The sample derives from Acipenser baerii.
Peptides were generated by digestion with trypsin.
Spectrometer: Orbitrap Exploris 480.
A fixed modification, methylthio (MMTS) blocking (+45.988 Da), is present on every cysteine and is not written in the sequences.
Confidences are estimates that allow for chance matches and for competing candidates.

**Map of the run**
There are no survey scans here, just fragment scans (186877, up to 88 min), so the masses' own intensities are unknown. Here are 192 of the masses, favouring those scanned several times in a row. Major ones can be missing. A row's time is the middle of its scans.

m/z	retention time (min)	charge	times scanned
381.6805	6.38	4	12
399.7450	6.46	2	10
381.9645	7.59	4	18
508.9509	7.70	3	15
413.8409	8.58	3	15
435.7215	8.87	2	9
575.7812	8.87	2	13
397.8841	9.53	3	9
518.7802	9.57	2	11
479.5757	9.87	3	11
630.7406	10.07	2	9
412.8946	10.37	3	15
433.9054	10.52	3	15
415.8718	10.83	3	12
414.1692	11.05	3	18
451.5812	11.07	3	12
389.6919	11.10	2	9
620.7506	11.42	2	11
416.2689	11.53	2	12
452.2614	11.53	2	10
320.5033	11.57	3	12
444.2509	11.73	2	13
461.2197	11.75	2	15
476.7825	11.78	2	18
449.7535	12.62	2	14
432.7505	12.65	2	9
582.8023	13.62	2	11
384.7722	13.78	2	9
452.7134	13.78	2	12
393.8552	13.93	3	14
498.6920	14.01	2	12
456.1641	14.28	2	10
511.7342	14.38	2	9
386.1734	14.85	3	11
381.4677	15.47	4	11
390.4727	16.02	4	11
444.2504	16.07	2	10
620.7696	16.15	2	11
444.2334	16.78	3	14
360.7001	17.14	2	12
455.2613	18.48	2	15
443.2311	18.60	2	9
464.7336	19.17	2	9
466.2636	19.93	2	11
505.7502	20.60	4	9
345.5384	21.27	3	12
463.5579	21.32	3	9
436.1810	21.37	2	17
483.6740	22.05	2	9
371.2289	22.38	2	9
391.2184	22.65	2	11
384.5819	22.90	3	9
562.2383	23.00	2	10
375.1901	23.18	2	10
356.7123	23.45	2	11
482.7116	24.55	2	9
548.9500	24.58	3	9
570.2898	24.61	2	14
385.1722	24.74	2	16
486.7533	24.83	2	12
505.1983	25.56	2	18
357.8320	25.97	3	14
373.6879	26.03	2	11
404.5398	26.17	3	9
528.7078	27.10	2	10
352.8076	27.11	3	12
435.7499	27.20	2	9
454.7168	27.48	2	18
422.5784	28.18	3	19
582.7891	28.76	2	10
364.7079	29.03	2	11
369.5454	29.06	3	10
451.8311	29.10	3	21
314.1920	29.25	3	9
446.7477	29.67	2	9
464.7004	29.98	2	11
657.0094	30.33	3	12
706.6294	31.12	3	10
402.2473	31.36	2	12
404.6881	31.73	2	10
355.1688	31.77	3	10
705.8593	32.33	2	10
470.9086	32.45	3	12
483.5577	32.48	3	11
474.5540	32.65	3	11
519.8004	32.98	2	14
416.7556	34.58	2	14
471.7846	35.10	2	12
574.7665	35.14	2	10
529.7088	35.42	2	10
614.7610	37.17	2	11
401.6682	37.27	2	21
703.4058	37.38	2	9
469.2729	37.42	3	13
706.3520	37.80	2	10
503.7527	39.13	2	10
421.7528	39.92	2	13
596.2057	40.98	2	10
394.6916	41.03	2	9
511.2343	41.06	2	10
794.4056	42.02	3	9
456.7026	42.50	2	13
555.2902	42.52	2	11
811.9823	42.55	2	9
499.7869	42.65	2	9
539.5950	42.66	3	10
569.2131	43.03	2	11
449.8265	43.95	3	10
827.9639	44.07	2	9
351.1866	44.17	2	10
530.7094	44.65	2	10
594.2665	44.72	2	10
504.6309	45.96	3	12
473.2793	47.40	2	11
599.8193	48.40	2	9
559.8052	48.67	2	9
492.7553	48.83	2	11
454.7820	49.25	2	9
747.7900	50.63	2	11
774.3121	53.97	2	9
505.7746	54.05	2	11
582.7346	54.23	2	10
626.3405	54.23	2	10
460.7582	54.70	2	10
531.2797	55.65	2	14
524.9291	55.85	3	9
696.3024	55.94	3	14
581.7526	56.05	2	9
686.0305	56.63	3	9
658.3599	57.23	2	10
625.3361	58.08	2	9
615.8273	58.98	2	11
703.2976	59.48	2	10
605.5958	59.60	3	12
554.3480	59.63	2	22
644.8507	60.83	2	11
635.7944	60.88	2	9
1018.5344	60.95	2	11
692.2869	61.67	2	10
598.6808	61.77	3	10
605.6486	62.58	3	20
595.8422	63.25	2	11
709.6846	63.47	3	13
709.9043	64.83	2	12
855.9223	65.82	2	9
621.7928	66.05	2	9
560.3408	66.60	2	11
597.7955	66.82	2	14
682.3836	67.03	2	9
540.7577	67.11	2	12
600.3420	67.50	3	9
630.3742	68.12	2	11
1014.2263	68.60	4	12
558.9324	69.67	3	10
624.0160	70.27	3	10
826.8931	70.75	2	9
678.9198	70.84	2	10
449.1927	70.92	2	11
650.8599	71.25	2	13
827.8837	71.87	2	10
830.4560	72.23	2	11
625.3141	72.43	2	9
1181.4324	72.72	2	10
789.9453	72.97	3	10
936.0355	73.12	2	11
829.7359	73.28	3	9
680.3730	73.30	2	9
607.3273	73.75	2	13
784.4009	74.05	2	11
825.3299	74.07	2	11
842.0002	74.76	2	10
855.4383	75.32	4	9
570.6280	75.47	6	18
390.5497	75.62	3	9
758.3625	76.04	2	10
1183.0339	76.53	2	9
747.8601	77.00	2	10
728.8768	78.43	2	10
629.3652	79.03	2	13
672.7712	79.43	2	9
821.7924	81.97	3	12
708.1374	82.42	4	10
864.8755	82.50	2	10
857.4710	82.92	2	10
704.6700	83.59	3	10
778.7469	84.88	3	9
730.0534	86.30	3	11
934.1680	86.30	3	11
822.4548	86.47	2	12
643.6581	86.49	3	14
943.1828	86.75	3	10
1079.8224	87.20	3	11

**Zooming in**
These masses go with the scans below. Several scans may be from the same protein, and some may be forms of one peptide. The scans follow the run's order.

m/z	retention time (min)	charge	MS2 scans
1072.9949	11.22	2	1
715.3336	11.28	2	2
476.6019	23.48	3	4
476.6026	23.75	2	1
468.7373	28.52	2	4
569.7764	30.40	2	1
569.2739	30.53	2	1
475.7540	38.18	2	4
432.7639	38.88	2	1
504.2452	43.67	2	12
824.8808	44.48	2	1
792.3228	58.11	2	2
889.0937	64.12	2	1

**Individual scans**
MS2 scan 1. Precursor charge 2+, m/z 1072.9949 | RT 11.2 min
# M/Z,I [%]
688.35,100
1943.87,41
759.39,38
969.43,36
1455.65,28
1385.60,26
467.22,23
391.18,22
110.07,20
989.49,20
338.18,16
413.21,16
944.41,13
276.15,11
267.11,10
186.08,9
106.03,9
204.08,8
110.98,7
Candidate: VTHESSAQEGQTEAPSIDEK picked at isotope +2 (confidence 0.90)
Source protein: Ubiquitin carboxyl-terminal hydrolase (Uchl3, A0AAD8G973, Acipenser oxyrinchus)
Identified fragments: 276.15 -> y2+; 391.18 -> y3+; 688.35 -> y6+; 759.39 -> y7+; 989.49 -> y9+; 338.18 -> b3+; 467.22 -> b4+; 969.43 -> b9+; 1455.65 -> b14+; 267.11 -> int HE; 413.21 -> int PSID; 110.07 -> immonium H

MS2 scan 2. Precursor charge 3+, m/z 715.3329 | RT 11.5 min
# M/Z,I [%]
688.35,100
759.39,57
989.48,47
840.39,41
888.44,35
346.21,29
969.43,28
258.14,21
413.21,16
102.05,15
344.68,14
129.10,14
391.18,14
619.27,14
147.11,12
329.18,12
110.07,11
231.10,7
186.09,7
Candidate: VTHESSAQEGQTEAPSIDEK picked at isotope +1 (confidence 0.90)
Source protein: Ubiquitin carboxyl-terminal hydrolase (Uchl3, A0AAD8G973, Acipenser oxyrinchus)
Identified fragments: 147.11 -> y1+; 391.18 -> y3+; 688.35 -> y6+; 344.68 -> y6++; 759.39 -> y7+; 888.44 -> y8+; 989.48 -> y9+; 840.39 -> b8+; 969.43 -> b9+; 129.10 -> y1-H2O+; 258.14 -> y2-H2O+; 619.27 -> b12-H2O++; 186.09 -> int GQ; 231.10 -> int TE; 110.07 -> immonium H

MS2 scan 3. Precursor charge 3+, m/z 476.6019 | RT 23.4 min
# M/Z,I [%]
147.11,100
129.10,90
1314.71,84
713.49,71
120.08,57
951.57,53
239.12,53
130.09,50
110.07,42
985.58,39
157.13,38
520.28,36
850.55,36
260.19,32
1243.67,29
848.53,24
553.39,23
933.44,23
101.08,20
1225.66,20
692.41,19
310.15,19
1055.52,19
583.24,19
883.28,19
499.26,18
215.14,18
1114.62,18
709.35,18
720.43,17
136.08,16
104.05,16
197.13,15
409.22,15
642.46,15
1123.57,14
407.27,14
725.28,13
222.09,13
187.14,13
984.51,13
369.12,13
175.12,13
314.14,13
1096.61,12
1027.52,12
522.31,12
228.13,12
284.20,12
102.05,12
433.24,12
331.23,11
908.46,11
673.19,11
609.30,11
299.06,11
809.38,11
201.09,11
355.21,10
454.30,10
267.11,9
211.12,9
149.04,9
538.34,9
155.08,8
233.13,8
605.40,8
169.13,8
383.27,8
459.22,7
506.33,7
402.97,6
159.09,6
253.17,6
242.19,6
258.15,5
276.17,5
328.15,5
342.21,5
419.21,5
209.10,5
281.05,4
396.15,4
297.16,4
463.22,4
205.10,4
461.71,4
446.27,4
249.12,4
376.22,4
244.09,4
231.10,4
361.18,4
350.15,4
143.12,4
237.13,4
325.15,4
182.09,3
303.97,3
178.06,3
Candidate: LAEEHKDVVFLK (confidence 0.99)
Source protein: Thioredoxin (TXN, A0AAD8GJV9, Acipenser oxyrinchus)
Identified fragments: 147.11 -> y1+; 260.19 -> y2+; 407.27 -> y3+; 506.33 -> y4+; 605.40 -> y5+; 720.43 -> y6+; 848.53 -> y7+; 985.58 -> y8+; 1114.62 -> y9+; 1243.67 -> y10+; 1314.71 -> y11+; 129.10 -> y1-H2O+; 130.09 -> y1-NH3+; 242.19 -> y2-H2O+; 1096.61 -> y9-H2O+; 1225.66 -> y10-H2O+; 396.15 -> int EEH; 110.07 -> immonium H; 120.08 -> immonium F
Probable second peptide in the scan: THAVLVALK/2 at m/z 476.30, with 239.12 -> b2+; 310.15 -> b3+; 331.23 -> y3+; 409.22 -> b4+; 642.46 -> y6+; 692.41 -> b7+; 713.49 -> y7+; 850.55 -> y8+

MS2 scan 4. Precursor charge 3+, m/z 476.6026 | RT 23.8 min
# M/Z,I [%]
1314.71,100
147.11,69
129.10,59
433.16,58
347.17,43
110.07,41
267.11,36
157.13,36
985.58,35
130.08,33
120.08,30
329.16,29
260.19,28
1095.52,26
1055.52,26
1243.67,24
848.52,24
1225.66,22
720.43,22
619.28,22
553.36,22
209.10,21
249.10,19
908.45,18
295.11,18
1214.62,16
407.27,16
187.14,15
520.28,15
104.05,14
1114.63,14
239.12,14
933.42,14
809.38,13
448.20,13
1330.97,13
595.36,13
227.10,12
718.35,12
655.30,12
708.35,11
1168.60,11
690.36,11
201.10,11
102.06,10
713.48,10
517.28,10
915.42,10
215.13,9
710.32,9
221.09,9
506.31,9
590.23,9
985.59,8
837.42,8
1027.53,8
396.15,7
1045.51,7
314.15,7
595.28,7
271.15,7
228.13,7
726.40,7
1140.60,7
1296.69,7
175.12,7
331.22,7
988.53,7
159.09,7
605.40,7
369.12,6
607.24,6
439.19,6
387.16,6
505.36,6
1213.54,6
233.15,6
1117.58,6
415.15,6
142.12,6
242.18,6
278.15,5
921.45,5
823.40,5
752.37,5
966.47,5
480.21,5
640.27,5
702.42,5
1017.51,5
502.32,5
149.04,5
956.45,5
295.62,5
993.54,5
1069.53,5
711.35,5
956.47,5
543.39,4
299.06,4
The same precursor as scan 3 and at about the same time. Shared peaks include scan 3's y3+, y5+, y6+, y7+, y8+, y9+, y10+ and y11+.
Candidate: LAEEHKDVVFLK (confidence 0.99)
Source protein: Thioredoxin (TXN, A0AAD8GJV9, Acipenser oxyrinchus)
Identified fragments: 147.11 -> y1+; 260.19 -> y2+; 407.27 -> y3+; 605.40 -> y5+; 720.43 -> y6+; 848.52 -> y7+; 985.58 -> y8+; 1114.63 -> y9+; 1243.67 -> y10+; 1314.71 -> y11+; 823.40 -> b7+; 1168.60 -> b10+; 130.08 -> y1-NH3+; 702.42 -> y6-H2O+; 1225.66 -> y10-H2O+; 1296.69 -> y11-H2O+; 690.36 -> b6-H2O+; 1140.60 -> a10+; 396.15 -> int EEH; 110.07 -> immonium H; 120.08 -> immonium F

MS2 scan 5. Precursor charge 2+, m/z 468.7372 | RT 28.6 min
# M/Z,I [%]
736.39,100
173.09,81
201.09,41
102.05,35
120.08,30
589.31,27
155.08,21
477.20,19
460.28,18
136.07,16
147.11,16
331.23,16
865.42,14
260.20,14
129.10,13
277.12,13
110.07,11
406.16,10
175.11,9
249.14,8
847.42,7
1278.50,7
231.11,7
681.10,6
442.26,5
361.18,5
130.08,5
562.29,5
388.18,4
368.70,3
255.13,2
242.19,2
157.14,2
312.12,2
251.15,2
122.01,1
Candidate: AEFEEALK (confidence 0.99)
Source protein: Thioredoxin (TXN, A0AAD8GJV9, Acipenser oxyrinchus)
Identified fragments: 147.11 -> y1+; 260.20 -> y2+; 331.23 -> y3+; 460.28 -> y4+; 589.31 -> y5+; 736.39 -> y6+; 368.70 -> y6++; 865.42 -> y7+; 201.09 -> b2+; 477.20 -> b4+; 129.10 -> y1-H2O+; 242.19 -> y2-H2O+; 442.26 -> y4-H2O+; 847.42 -> y7-H2O+; 173.09 -> a2+; 277.12 -> int EF; 406.16 -> int EFE; 102.05 -> immonium E; 120.08 -> immonium F

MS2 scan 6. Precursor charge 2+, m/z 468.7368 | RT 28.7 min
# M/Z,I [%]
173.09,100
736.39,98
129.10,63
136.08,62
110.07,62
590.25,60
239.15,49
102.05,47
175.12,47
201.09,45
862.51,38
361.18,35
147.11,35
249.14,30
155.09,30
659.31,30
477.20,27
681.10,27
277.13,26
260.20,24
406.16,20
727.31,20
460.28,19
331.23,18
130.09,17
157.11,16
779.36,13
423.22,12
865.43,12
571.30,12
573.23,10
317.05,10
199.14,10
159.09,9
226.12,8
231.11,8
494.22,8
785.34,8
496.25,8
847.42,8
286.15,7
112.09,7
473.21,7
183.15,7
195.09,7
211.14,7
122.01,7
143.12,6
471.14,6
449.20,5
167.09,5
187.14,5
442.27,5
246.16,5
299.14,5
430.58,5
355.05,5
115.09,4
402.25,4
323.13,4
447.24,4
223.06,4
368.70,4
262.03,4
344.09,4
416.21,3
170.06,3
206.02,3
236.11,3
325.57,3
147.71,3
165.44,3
Same precursor as scan 5 and at about the same time. Shared peaks include scan 5's b4+, y1+, y2+, y3+, y4+, y6+, y6++ and y7+.
Candidate: AEFEEALK (confidence 0.99)
Source protein: Thioredoxin (TXN, A0AAD8GJV9, Acipenser oxyrinchus)
Identified fragments: 147.11 -> y1+; 260.20 -> y2+; 331.23 -> y3+; 460.28 -> y4+; 736.39 -> y6+; 368.70 -> y6++; 865.43 -> y7+; 201.09 -> b2+; 477.20 -> b4+; 129.10 -> y1-H2O+; 130.09 -> y1-NH3+; 442.27 -> y4-H2O+; 571.30 -> y5-H2O+; 847.42 -> y7-H2O+; 173.09 -> a2+; 449.20 -> a4+; 406.16 -> int EFE; 102.05 -> immonium E

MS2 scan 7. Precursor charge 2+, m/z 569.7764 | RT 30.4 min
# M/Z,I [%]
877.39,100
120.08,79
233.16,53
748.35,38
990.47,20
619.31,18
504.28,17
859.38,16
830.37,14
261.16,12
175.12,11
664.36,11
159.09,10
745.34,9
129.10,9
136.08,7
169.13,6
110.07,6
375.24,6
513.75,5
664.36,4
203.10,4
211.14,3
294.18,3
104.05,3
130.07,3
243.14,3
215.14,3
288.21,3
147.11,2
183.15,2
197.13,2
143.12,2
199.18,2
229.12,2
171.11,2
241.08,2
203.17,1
Candidate: FLEEDESIR picked at isotope +1 (confidence 0.99)
Source protein: Ubiquitin carboxyl-terminal hydrolase (Uchl3, A0AAD8G973, Acipenser oxyrinchus)
Identified fragments: 175.12 -> y1+; 288.21 -> y2+; 375.24 -> y3+; 504.28 -> y4+; 619.31 -> y5+; 748.35 -> y6+; 877.39 -> y7+; 990.47 -> y8+; 261.16 -> b2+; 859.38 -> y7-H2O+; 233.16 -> a2+; 215.14 -> int LE-CO; 243.14 -> int LE; 120.08 -> immonium F

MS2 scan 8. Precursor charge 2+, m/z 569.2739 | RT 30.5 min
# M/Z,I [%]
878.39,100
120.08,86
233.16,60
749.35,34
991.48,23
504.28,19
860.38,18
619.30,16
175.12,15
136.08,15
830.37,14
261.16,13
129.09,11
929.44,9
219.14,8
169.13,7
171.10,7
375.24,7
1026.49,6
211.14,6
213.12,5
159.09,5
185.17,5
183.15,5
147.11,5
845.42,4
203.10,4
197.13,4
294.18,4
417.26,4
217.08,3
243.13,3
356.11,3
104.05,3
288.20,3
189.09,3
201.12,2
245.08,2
Candidate: FLEEDESIR (confidence 0.95)
Source protein: Ubiquitin carboxyl-terminal hydrolase (Uchl3, A0AAD8G973, Acipenser oxyrinchus)
Identified fragments: 175.12 -> y1+; 288.20 -> y2+; 375.24 -> y3+; 504.28 -> y4+; 619.30 -> y5+; 261.16 -> b2+; 233.16 -> a2+; 189.09 -> int ES-CO; 201.12 -> int SI; 217.08 -> int ES; 243.13 -> int LE; 245.08 -> int ED; 120.08 -> immonium F

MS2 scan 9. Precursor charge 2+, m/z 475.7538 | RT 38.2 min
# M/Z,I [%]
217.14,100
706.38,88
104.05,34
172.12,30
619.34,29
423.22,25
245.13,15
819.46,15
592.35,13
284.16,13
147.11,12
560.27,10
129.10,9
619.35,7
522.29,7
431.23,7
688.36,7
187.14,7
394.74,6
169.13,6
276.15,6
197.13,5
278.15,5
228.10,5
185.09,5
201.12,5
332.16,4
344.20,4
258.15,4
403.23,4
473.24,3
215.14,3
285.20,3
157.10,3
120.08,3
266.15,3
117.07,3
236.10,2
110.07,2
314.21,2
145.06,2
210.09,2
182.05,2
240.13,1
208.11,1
Candidate: MISPVFEK (confidence 0.99)
Source protein: Thioredoxin (TXN, A0AAD8GJV9, Acipenser oxyrinchus)
Identified fragments: 147.11 -> y1+; 276.15 -> y2+; 423.22 -> y3+; 522.29 -> y4+; 619.34 -> y5+; 706.38 -> y6+; 819.46 -> y7+; 245.13 -> b2+; 332.16 -> b3+; 129.10 -> y1-H2O+; 258.15 -> y2-H2O+; 688.36 -> y6-H2O+; 217.14 -> a2+; 157.10 -> int SP-CO; 169.13 -> int PV-CO; 185.09 -> int SP; 197.13 -> int PV; 201.12 -> int IS; 266.15 -> int SPV-H2O; 284.16 -> int SPV; 344.20 -> int PVF; 431.23 -> int SPVF; 473.24 -> int PVFE; 104.05 -> immonium M; 120.08 -> immonium F

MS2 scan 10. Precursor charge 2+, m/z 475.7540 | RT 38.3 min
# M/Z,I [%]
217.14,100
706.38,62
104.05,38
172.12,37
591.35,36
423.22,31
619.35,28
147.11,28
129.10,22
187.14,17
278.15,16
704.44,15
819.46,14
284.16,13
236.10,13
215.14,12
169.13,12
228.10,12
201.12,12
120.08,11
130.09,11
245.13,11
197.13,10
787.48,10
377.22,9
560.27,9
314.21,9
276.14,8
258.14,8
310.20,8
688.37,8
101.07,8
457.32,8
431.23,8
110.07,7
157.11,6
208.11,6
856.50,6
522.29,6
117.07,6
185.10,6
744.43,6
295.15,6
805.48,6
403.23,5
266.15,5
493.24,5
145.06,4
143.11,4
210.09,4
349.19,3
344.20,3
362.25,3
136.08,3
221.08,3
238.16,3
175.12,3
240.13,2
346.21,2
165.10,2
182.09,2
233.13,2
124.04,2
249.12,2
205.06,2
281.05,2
Same precursor as scan 9 and at about the same time. Shared peaks include that scan's b2+, y1+, y3+, y4+, y5+, y6+ and y7+.
Candidate: MISPVFEK (confidence 0.99)
Source protein: Thioredoxin (TXN, A0AAD8GJV9, Acipenser oxyrinchus)
Identified fragments: 147.11 -> y1+; 423.22 -> y3+; 522.29 -> y4+; 619.35 -> y5+; 706.38 -> y6+; 819.46 -> y7+; 245.13 -> b2+; 129.10 -> y1-H2O+; 130.09 -> y1-NH3+; 258.14 -> y2-H2O+; 688.37 -> y6-H2O+; 217.14 -> a2+; 169.13 -> int PV-CO; 197.13 -> int PV; 201.12 -> int IS; 266.15 -> int SPV-H2O; 284.16 -> int SPV; 344.20 -> int PVF; 431.23 -> int SPVF; 104.05 -> immonium M; 120.08 -> immonium F

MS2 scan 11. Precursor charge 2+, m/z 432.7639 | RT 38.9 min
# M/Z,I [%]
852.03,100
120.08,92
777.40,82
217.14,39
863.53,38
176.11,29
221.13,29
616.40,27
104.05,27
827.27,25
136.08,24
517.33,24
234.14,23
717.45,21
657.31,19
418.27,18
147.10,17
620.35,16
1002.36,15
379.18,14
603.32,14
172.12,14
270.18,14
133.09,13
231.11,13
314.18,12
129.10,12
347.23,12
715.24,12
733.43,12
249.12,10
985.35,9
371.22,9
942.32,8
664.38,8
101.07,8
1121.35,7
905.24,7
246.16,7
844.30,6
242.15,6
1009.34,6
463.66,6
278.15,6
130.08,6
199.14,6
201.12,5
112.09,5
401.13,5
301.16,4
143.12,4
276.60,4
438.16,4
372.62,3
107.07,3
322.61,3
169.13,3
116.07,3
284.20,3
Candidate: FTVVALSK (confidence 0.99)
Source protein: Ubiquitin carboxyl-terminal hydrolase (Uchl3, A0AAD8G973, Acipenser oxyrinchus)
Identified fragments: 234.14 -> y2+; 347.23 -> y3+; 418.27 -> y4+; 517.33 -> y5+; 616.40 -> y6+; 717.45 -> y7+; 249.12 -> b2+; 129.10 -> y1-H2O+; 201.12 -> y4-NH3++; 231.11 -> b2-H2O+; 221.13 -> a2+; 270.18 -> int VVA; 284.20 -> int VAL; 120.08 -> immonium F

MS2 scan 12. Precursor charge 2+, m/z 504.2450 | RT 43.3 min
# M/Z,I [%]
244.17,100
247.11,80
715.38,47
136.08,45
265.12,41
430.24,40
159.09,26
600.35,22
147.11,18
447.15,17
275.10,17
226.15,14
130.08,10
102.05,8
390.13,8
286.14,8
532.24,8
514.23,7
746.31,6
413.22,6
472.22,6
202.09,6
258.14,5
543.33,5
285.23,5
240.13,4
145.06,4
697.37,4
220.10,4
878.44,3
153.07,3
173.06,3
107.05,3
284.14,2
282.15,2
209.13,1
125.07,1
Candidate: unknown

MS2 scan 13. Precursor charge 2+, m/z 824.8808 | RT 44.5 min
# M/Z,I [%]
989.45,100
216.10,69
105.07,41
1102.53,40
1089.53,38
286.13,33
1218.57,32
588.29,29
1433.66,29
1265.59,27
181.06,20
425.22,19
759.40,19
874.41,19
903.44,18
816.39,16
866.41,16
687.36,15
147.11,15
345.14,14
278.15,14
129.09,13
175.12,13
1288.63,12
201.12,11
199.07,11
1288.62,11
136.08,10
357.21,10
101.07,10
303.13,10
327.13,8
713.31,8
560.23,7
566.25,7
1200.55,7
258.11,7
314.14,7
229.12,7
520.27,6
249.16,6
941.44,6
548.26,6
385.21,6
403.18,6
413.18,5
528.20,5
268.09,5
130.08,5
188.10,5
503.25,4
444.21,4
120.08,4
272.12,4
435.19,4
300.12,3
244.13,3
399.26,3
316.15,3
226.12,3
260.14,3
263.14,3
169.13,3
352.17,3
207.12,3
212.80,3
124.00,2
Candidate: SQSQEVSSEVYFMK (confidence 0.99)
Source protein: Ubiquitin carboxyl-terminal hydrolase (Uchl3, A0AAD8G973, Acipenser oxyrinchus)
Identified fragments: 278.15 -> y2+; 425.22 -> y3+; 588.29 -> y4+; 687.36 -> y5+; 816.39 -> y6+; 903.44 -> y7+; 1089.53 -> y9+; 1218.57 -> y10+; 1433.66 -> y12+; 216.10 -> b2+; 303.13 -> b3+; 560.23 -> b5+; 130.08 -> y1-NH3+; 260.14 -> y2-H2O+; 1200.55 -> y10-H2O+; 199.07 -> b2-NH3+; 413.18 -> b4-H2O+; 316.15 -> int EVS; 327.13 -> int SQE-H2O; 345.14 -> int SQE; 403.18 -> int EVSS; 444.21 -> int SQEV; 101.07 -> immonium Q; 120.08 -> immonium F; 136.08 -> immonium Y

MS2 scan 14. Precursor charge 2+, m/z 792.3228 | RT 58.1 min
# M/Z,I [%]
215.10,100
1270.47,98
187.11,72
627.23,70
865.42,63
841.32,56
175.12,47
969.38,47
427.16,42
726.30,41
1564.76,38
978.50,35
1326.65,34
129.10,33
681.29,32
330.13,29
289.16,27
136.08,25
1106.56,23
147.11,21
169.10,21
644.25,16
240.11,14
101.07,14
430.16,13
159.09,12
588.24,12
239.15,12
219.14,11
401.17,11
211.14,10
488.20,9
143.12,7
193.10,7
Candidate: VDVDDAQDVAEMCK (confidence 0.99)
Source protein: Thioredoxin (TXN, A0AAD8GJV9, Acipenser oxyrinchus)
Identified fragments: 147.11 -> y1+; 627.23 -> y5+; 726.30 -> y6+; 841.32 -> y7+; 969.38 -> y8+; 1270.47 -> y11+; 215.10 -> b2+; 187.11 -> a2+; 330.13 -> int DVD; 401.17 -> int VDDA; 430.16 -> int DDAQ; 101.07 -> immonium Q
Probable second peptide in the scan: QQGYQIAIYNDNR/2 at m/z 791.88, with 175.12 -> y1+; 289.16 -> y2+; 681.29 -> y5+; 865.42 -> y7+; 978.50 -> y8+; 1106.56 -> y9+; 1326.65 -> y11+

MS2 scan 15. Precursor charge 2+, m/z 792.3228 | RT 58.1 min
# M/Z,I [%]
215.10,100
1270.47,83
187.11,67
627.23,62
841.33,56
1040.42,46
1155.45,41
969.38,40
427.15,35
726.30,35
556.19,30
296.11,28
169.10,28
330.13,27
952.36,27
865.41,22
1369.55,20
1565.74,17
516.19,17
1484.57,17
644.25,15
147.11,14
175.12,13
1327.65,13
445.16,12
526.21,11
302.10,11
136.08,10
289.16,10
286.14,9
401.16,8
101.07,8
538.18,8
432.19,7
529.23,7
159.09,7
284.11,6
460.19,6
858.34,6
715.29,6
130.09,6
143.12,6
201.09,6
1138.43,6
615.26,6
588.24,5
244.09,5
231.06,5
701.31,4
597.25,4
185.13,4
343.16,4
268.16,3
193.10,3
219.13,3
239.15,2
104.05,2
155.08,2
Same precursor as scan 14 and at about the same time. Recurring here: that scan's b2+, y1+, y5+, y6+, y7+, y8+ and y11+.
Candidate: VDVDDAQDVAEMCK (confidence 0.99)
Source protein: Thioredoxin (TXN, A0AAD8GJV9, Acipenser oxyrinchus)
Identified fragments: 147.11 -> y1+; 296.11 -> y2+; 427.15 -> y3+; 556.19 -> y4+; 627.23 -> y5+; 726.30 -> y6+; 841.33 -> y7+; 969.38 -> y8+; 1040.42 -> y9+; 1155.45 -> y10+; 1270.47 -> y11+; 1369.55 -> y12+; 1484.57 -> y13+; 215.10 -> b2+; 615.26 -> b6+; 858.34 -> b8+; 130.09 -> y1-NH3+; 538.18 -> y4-H2O+; 952.36 -> y8-NH3+; 1138.43 -> y10-NH3+; 526.21 -> b5-H2O+; 597.25 -> b6-H2O+; 187.11 -> a2+; 201.09 -> int AE; 231.06 -> int DD; 244.09 -> int QD; 302.10 -> int DDA; 330.13 -> int DVD; 343.16 -> int QDV; 401.16 -> int VDDA; 445.16 -> int DVDD; 101.07 -> immonium Q; 104.05 -> immonium M

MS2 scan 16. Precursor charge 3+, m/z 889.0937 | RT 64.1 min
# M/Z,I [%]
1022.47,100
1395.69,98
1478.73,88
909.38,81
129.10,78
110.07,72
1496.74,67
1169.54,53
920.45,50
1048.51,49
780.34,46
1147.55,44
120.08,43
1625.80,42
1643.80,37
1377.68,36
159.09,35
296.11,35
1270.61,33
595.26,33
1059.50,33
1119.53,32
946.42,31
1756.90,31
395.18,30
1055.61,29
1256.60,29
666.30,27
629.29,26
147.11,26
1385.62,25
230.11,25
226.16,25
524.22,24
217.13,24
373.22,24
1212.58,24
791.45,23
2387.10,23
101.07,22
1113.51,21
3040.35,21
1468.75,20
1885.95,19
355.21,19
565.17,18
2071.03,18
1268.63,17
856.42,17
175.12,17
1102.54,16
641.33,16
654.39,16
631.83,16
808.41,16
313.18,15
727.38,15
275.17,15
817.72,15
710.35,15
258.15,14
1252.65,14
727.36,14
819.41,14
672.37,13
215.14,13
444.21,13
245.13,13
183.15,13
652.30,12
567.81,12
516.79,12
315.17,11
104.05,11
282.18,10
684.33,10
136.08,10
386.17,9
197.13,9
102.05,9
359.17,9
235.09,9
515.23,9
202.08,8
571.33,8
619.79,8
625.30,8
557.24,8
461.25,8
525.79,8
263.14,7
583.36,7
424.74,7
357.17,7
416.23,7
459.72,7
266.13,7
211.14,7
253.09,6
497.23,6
Candidate: KPFPIAHGTTTEDTFLENAAEVCK (confidence 0.99)
Source protein: Ubiquitin carboxyl-terminal hydrolase (Uchl3, A0AAD8G973, Acipenser oxyrinchus)
Identified fragments: 147.11 -> y1+; 296.11 -> y2+; 395.18 -> y3+; 524.22 -> y4+; 595.26 -> y5+; 666.30 -> y6+; 780.34 -> y7+; 909.38 -> y8+; 1022.47 -> y9+; 1169.54 -> y10+; 1385.62 -> y12+; 226.16 -> b2+; 373.22 -> b3+; 583.36 -> b5+; 654.39 -> b6+; 791.45 -> b7+; 424.74 -> b8++; 525.79 -> b10++; 1395.69 -> b13+; 1496.74 -> b14+; 1643.80 -> b15+; 1756.90 -> b16+; 1885.95 -> b17+; 2071.03 -> b19+; 129.10 -> y1-H2O+; 355.21 -> b3-H2O+; 416.23 -> b8-NH3++; 516.79 -> b10-H2O++; 567.81 -> b11-NH3++; 631.83 -> b12-H2O++; 1377.68 -> b13-H2O+; 1478.73 -> b14-H2O+; 1625.80 -> b15-H2O+; 1468.75 -> a14+; 183.15 -> int PI-CO; 211.14 -> int PI; 217.13 -> int PF-CO; 245.13 -> int PF; 266.13 -> int AHG; 282.18 -> int PIA; 386.17 -> int ENAA; 110.07 -> immonium H; 120.08 -> immonium F

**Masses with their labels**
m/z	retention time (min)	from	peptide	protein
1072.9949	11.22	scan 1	VTHESSAQEGQTEAPSIDEK picked at isotope +2	Uchl3
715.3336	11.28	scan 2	VTHESSAQEGQTEAPSIDEK picked at isotope +1	Uchl3
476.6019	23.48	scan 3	LAEEHKDVVFLK	TXN
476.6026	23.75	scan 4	LAEEHKDVVFLK	TXN
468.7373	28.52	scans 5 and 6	AEFEEALK	TXN
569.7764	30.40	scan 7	FLEEDESIR picked at isotope +1	Uchl3
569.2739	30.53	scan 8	FLEEDESIR	Uchl3
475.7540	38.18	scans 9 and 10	MISPVFEK	TXN
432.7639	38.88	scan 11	FTVVALSK	Uchl3
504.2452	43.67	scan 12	not assigned	-
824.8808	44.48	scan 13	SQSQEVSSEVYFMK	Uchl3
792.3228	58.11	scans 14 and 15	VDVDDAQDVAEMCK	TXN
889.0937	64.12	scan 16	KPFPIAHGTTTEDTFLENAAEVCK	Uchl3

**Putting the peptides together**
- Scans 1, 2, 7, 8, 11, 13 and 16: 5 peptides of Ubiquitin carboxyl-terminal hydrolase (Uchl3, A0AAD8G973, Acipenser oxyrinchus). These scans cover residues 75-88, 137-165, 187-210 and 222-229 of its 230 residues.
- Scans 3, 4, 5, 6, 9, 10, 14 and 15: 4 peptides of Thioredoxin (TXN, A0AAD8GJV9, Acipenser oxyrinchus). These scans cover residues 17-24 and 45-78 of its 113 residues.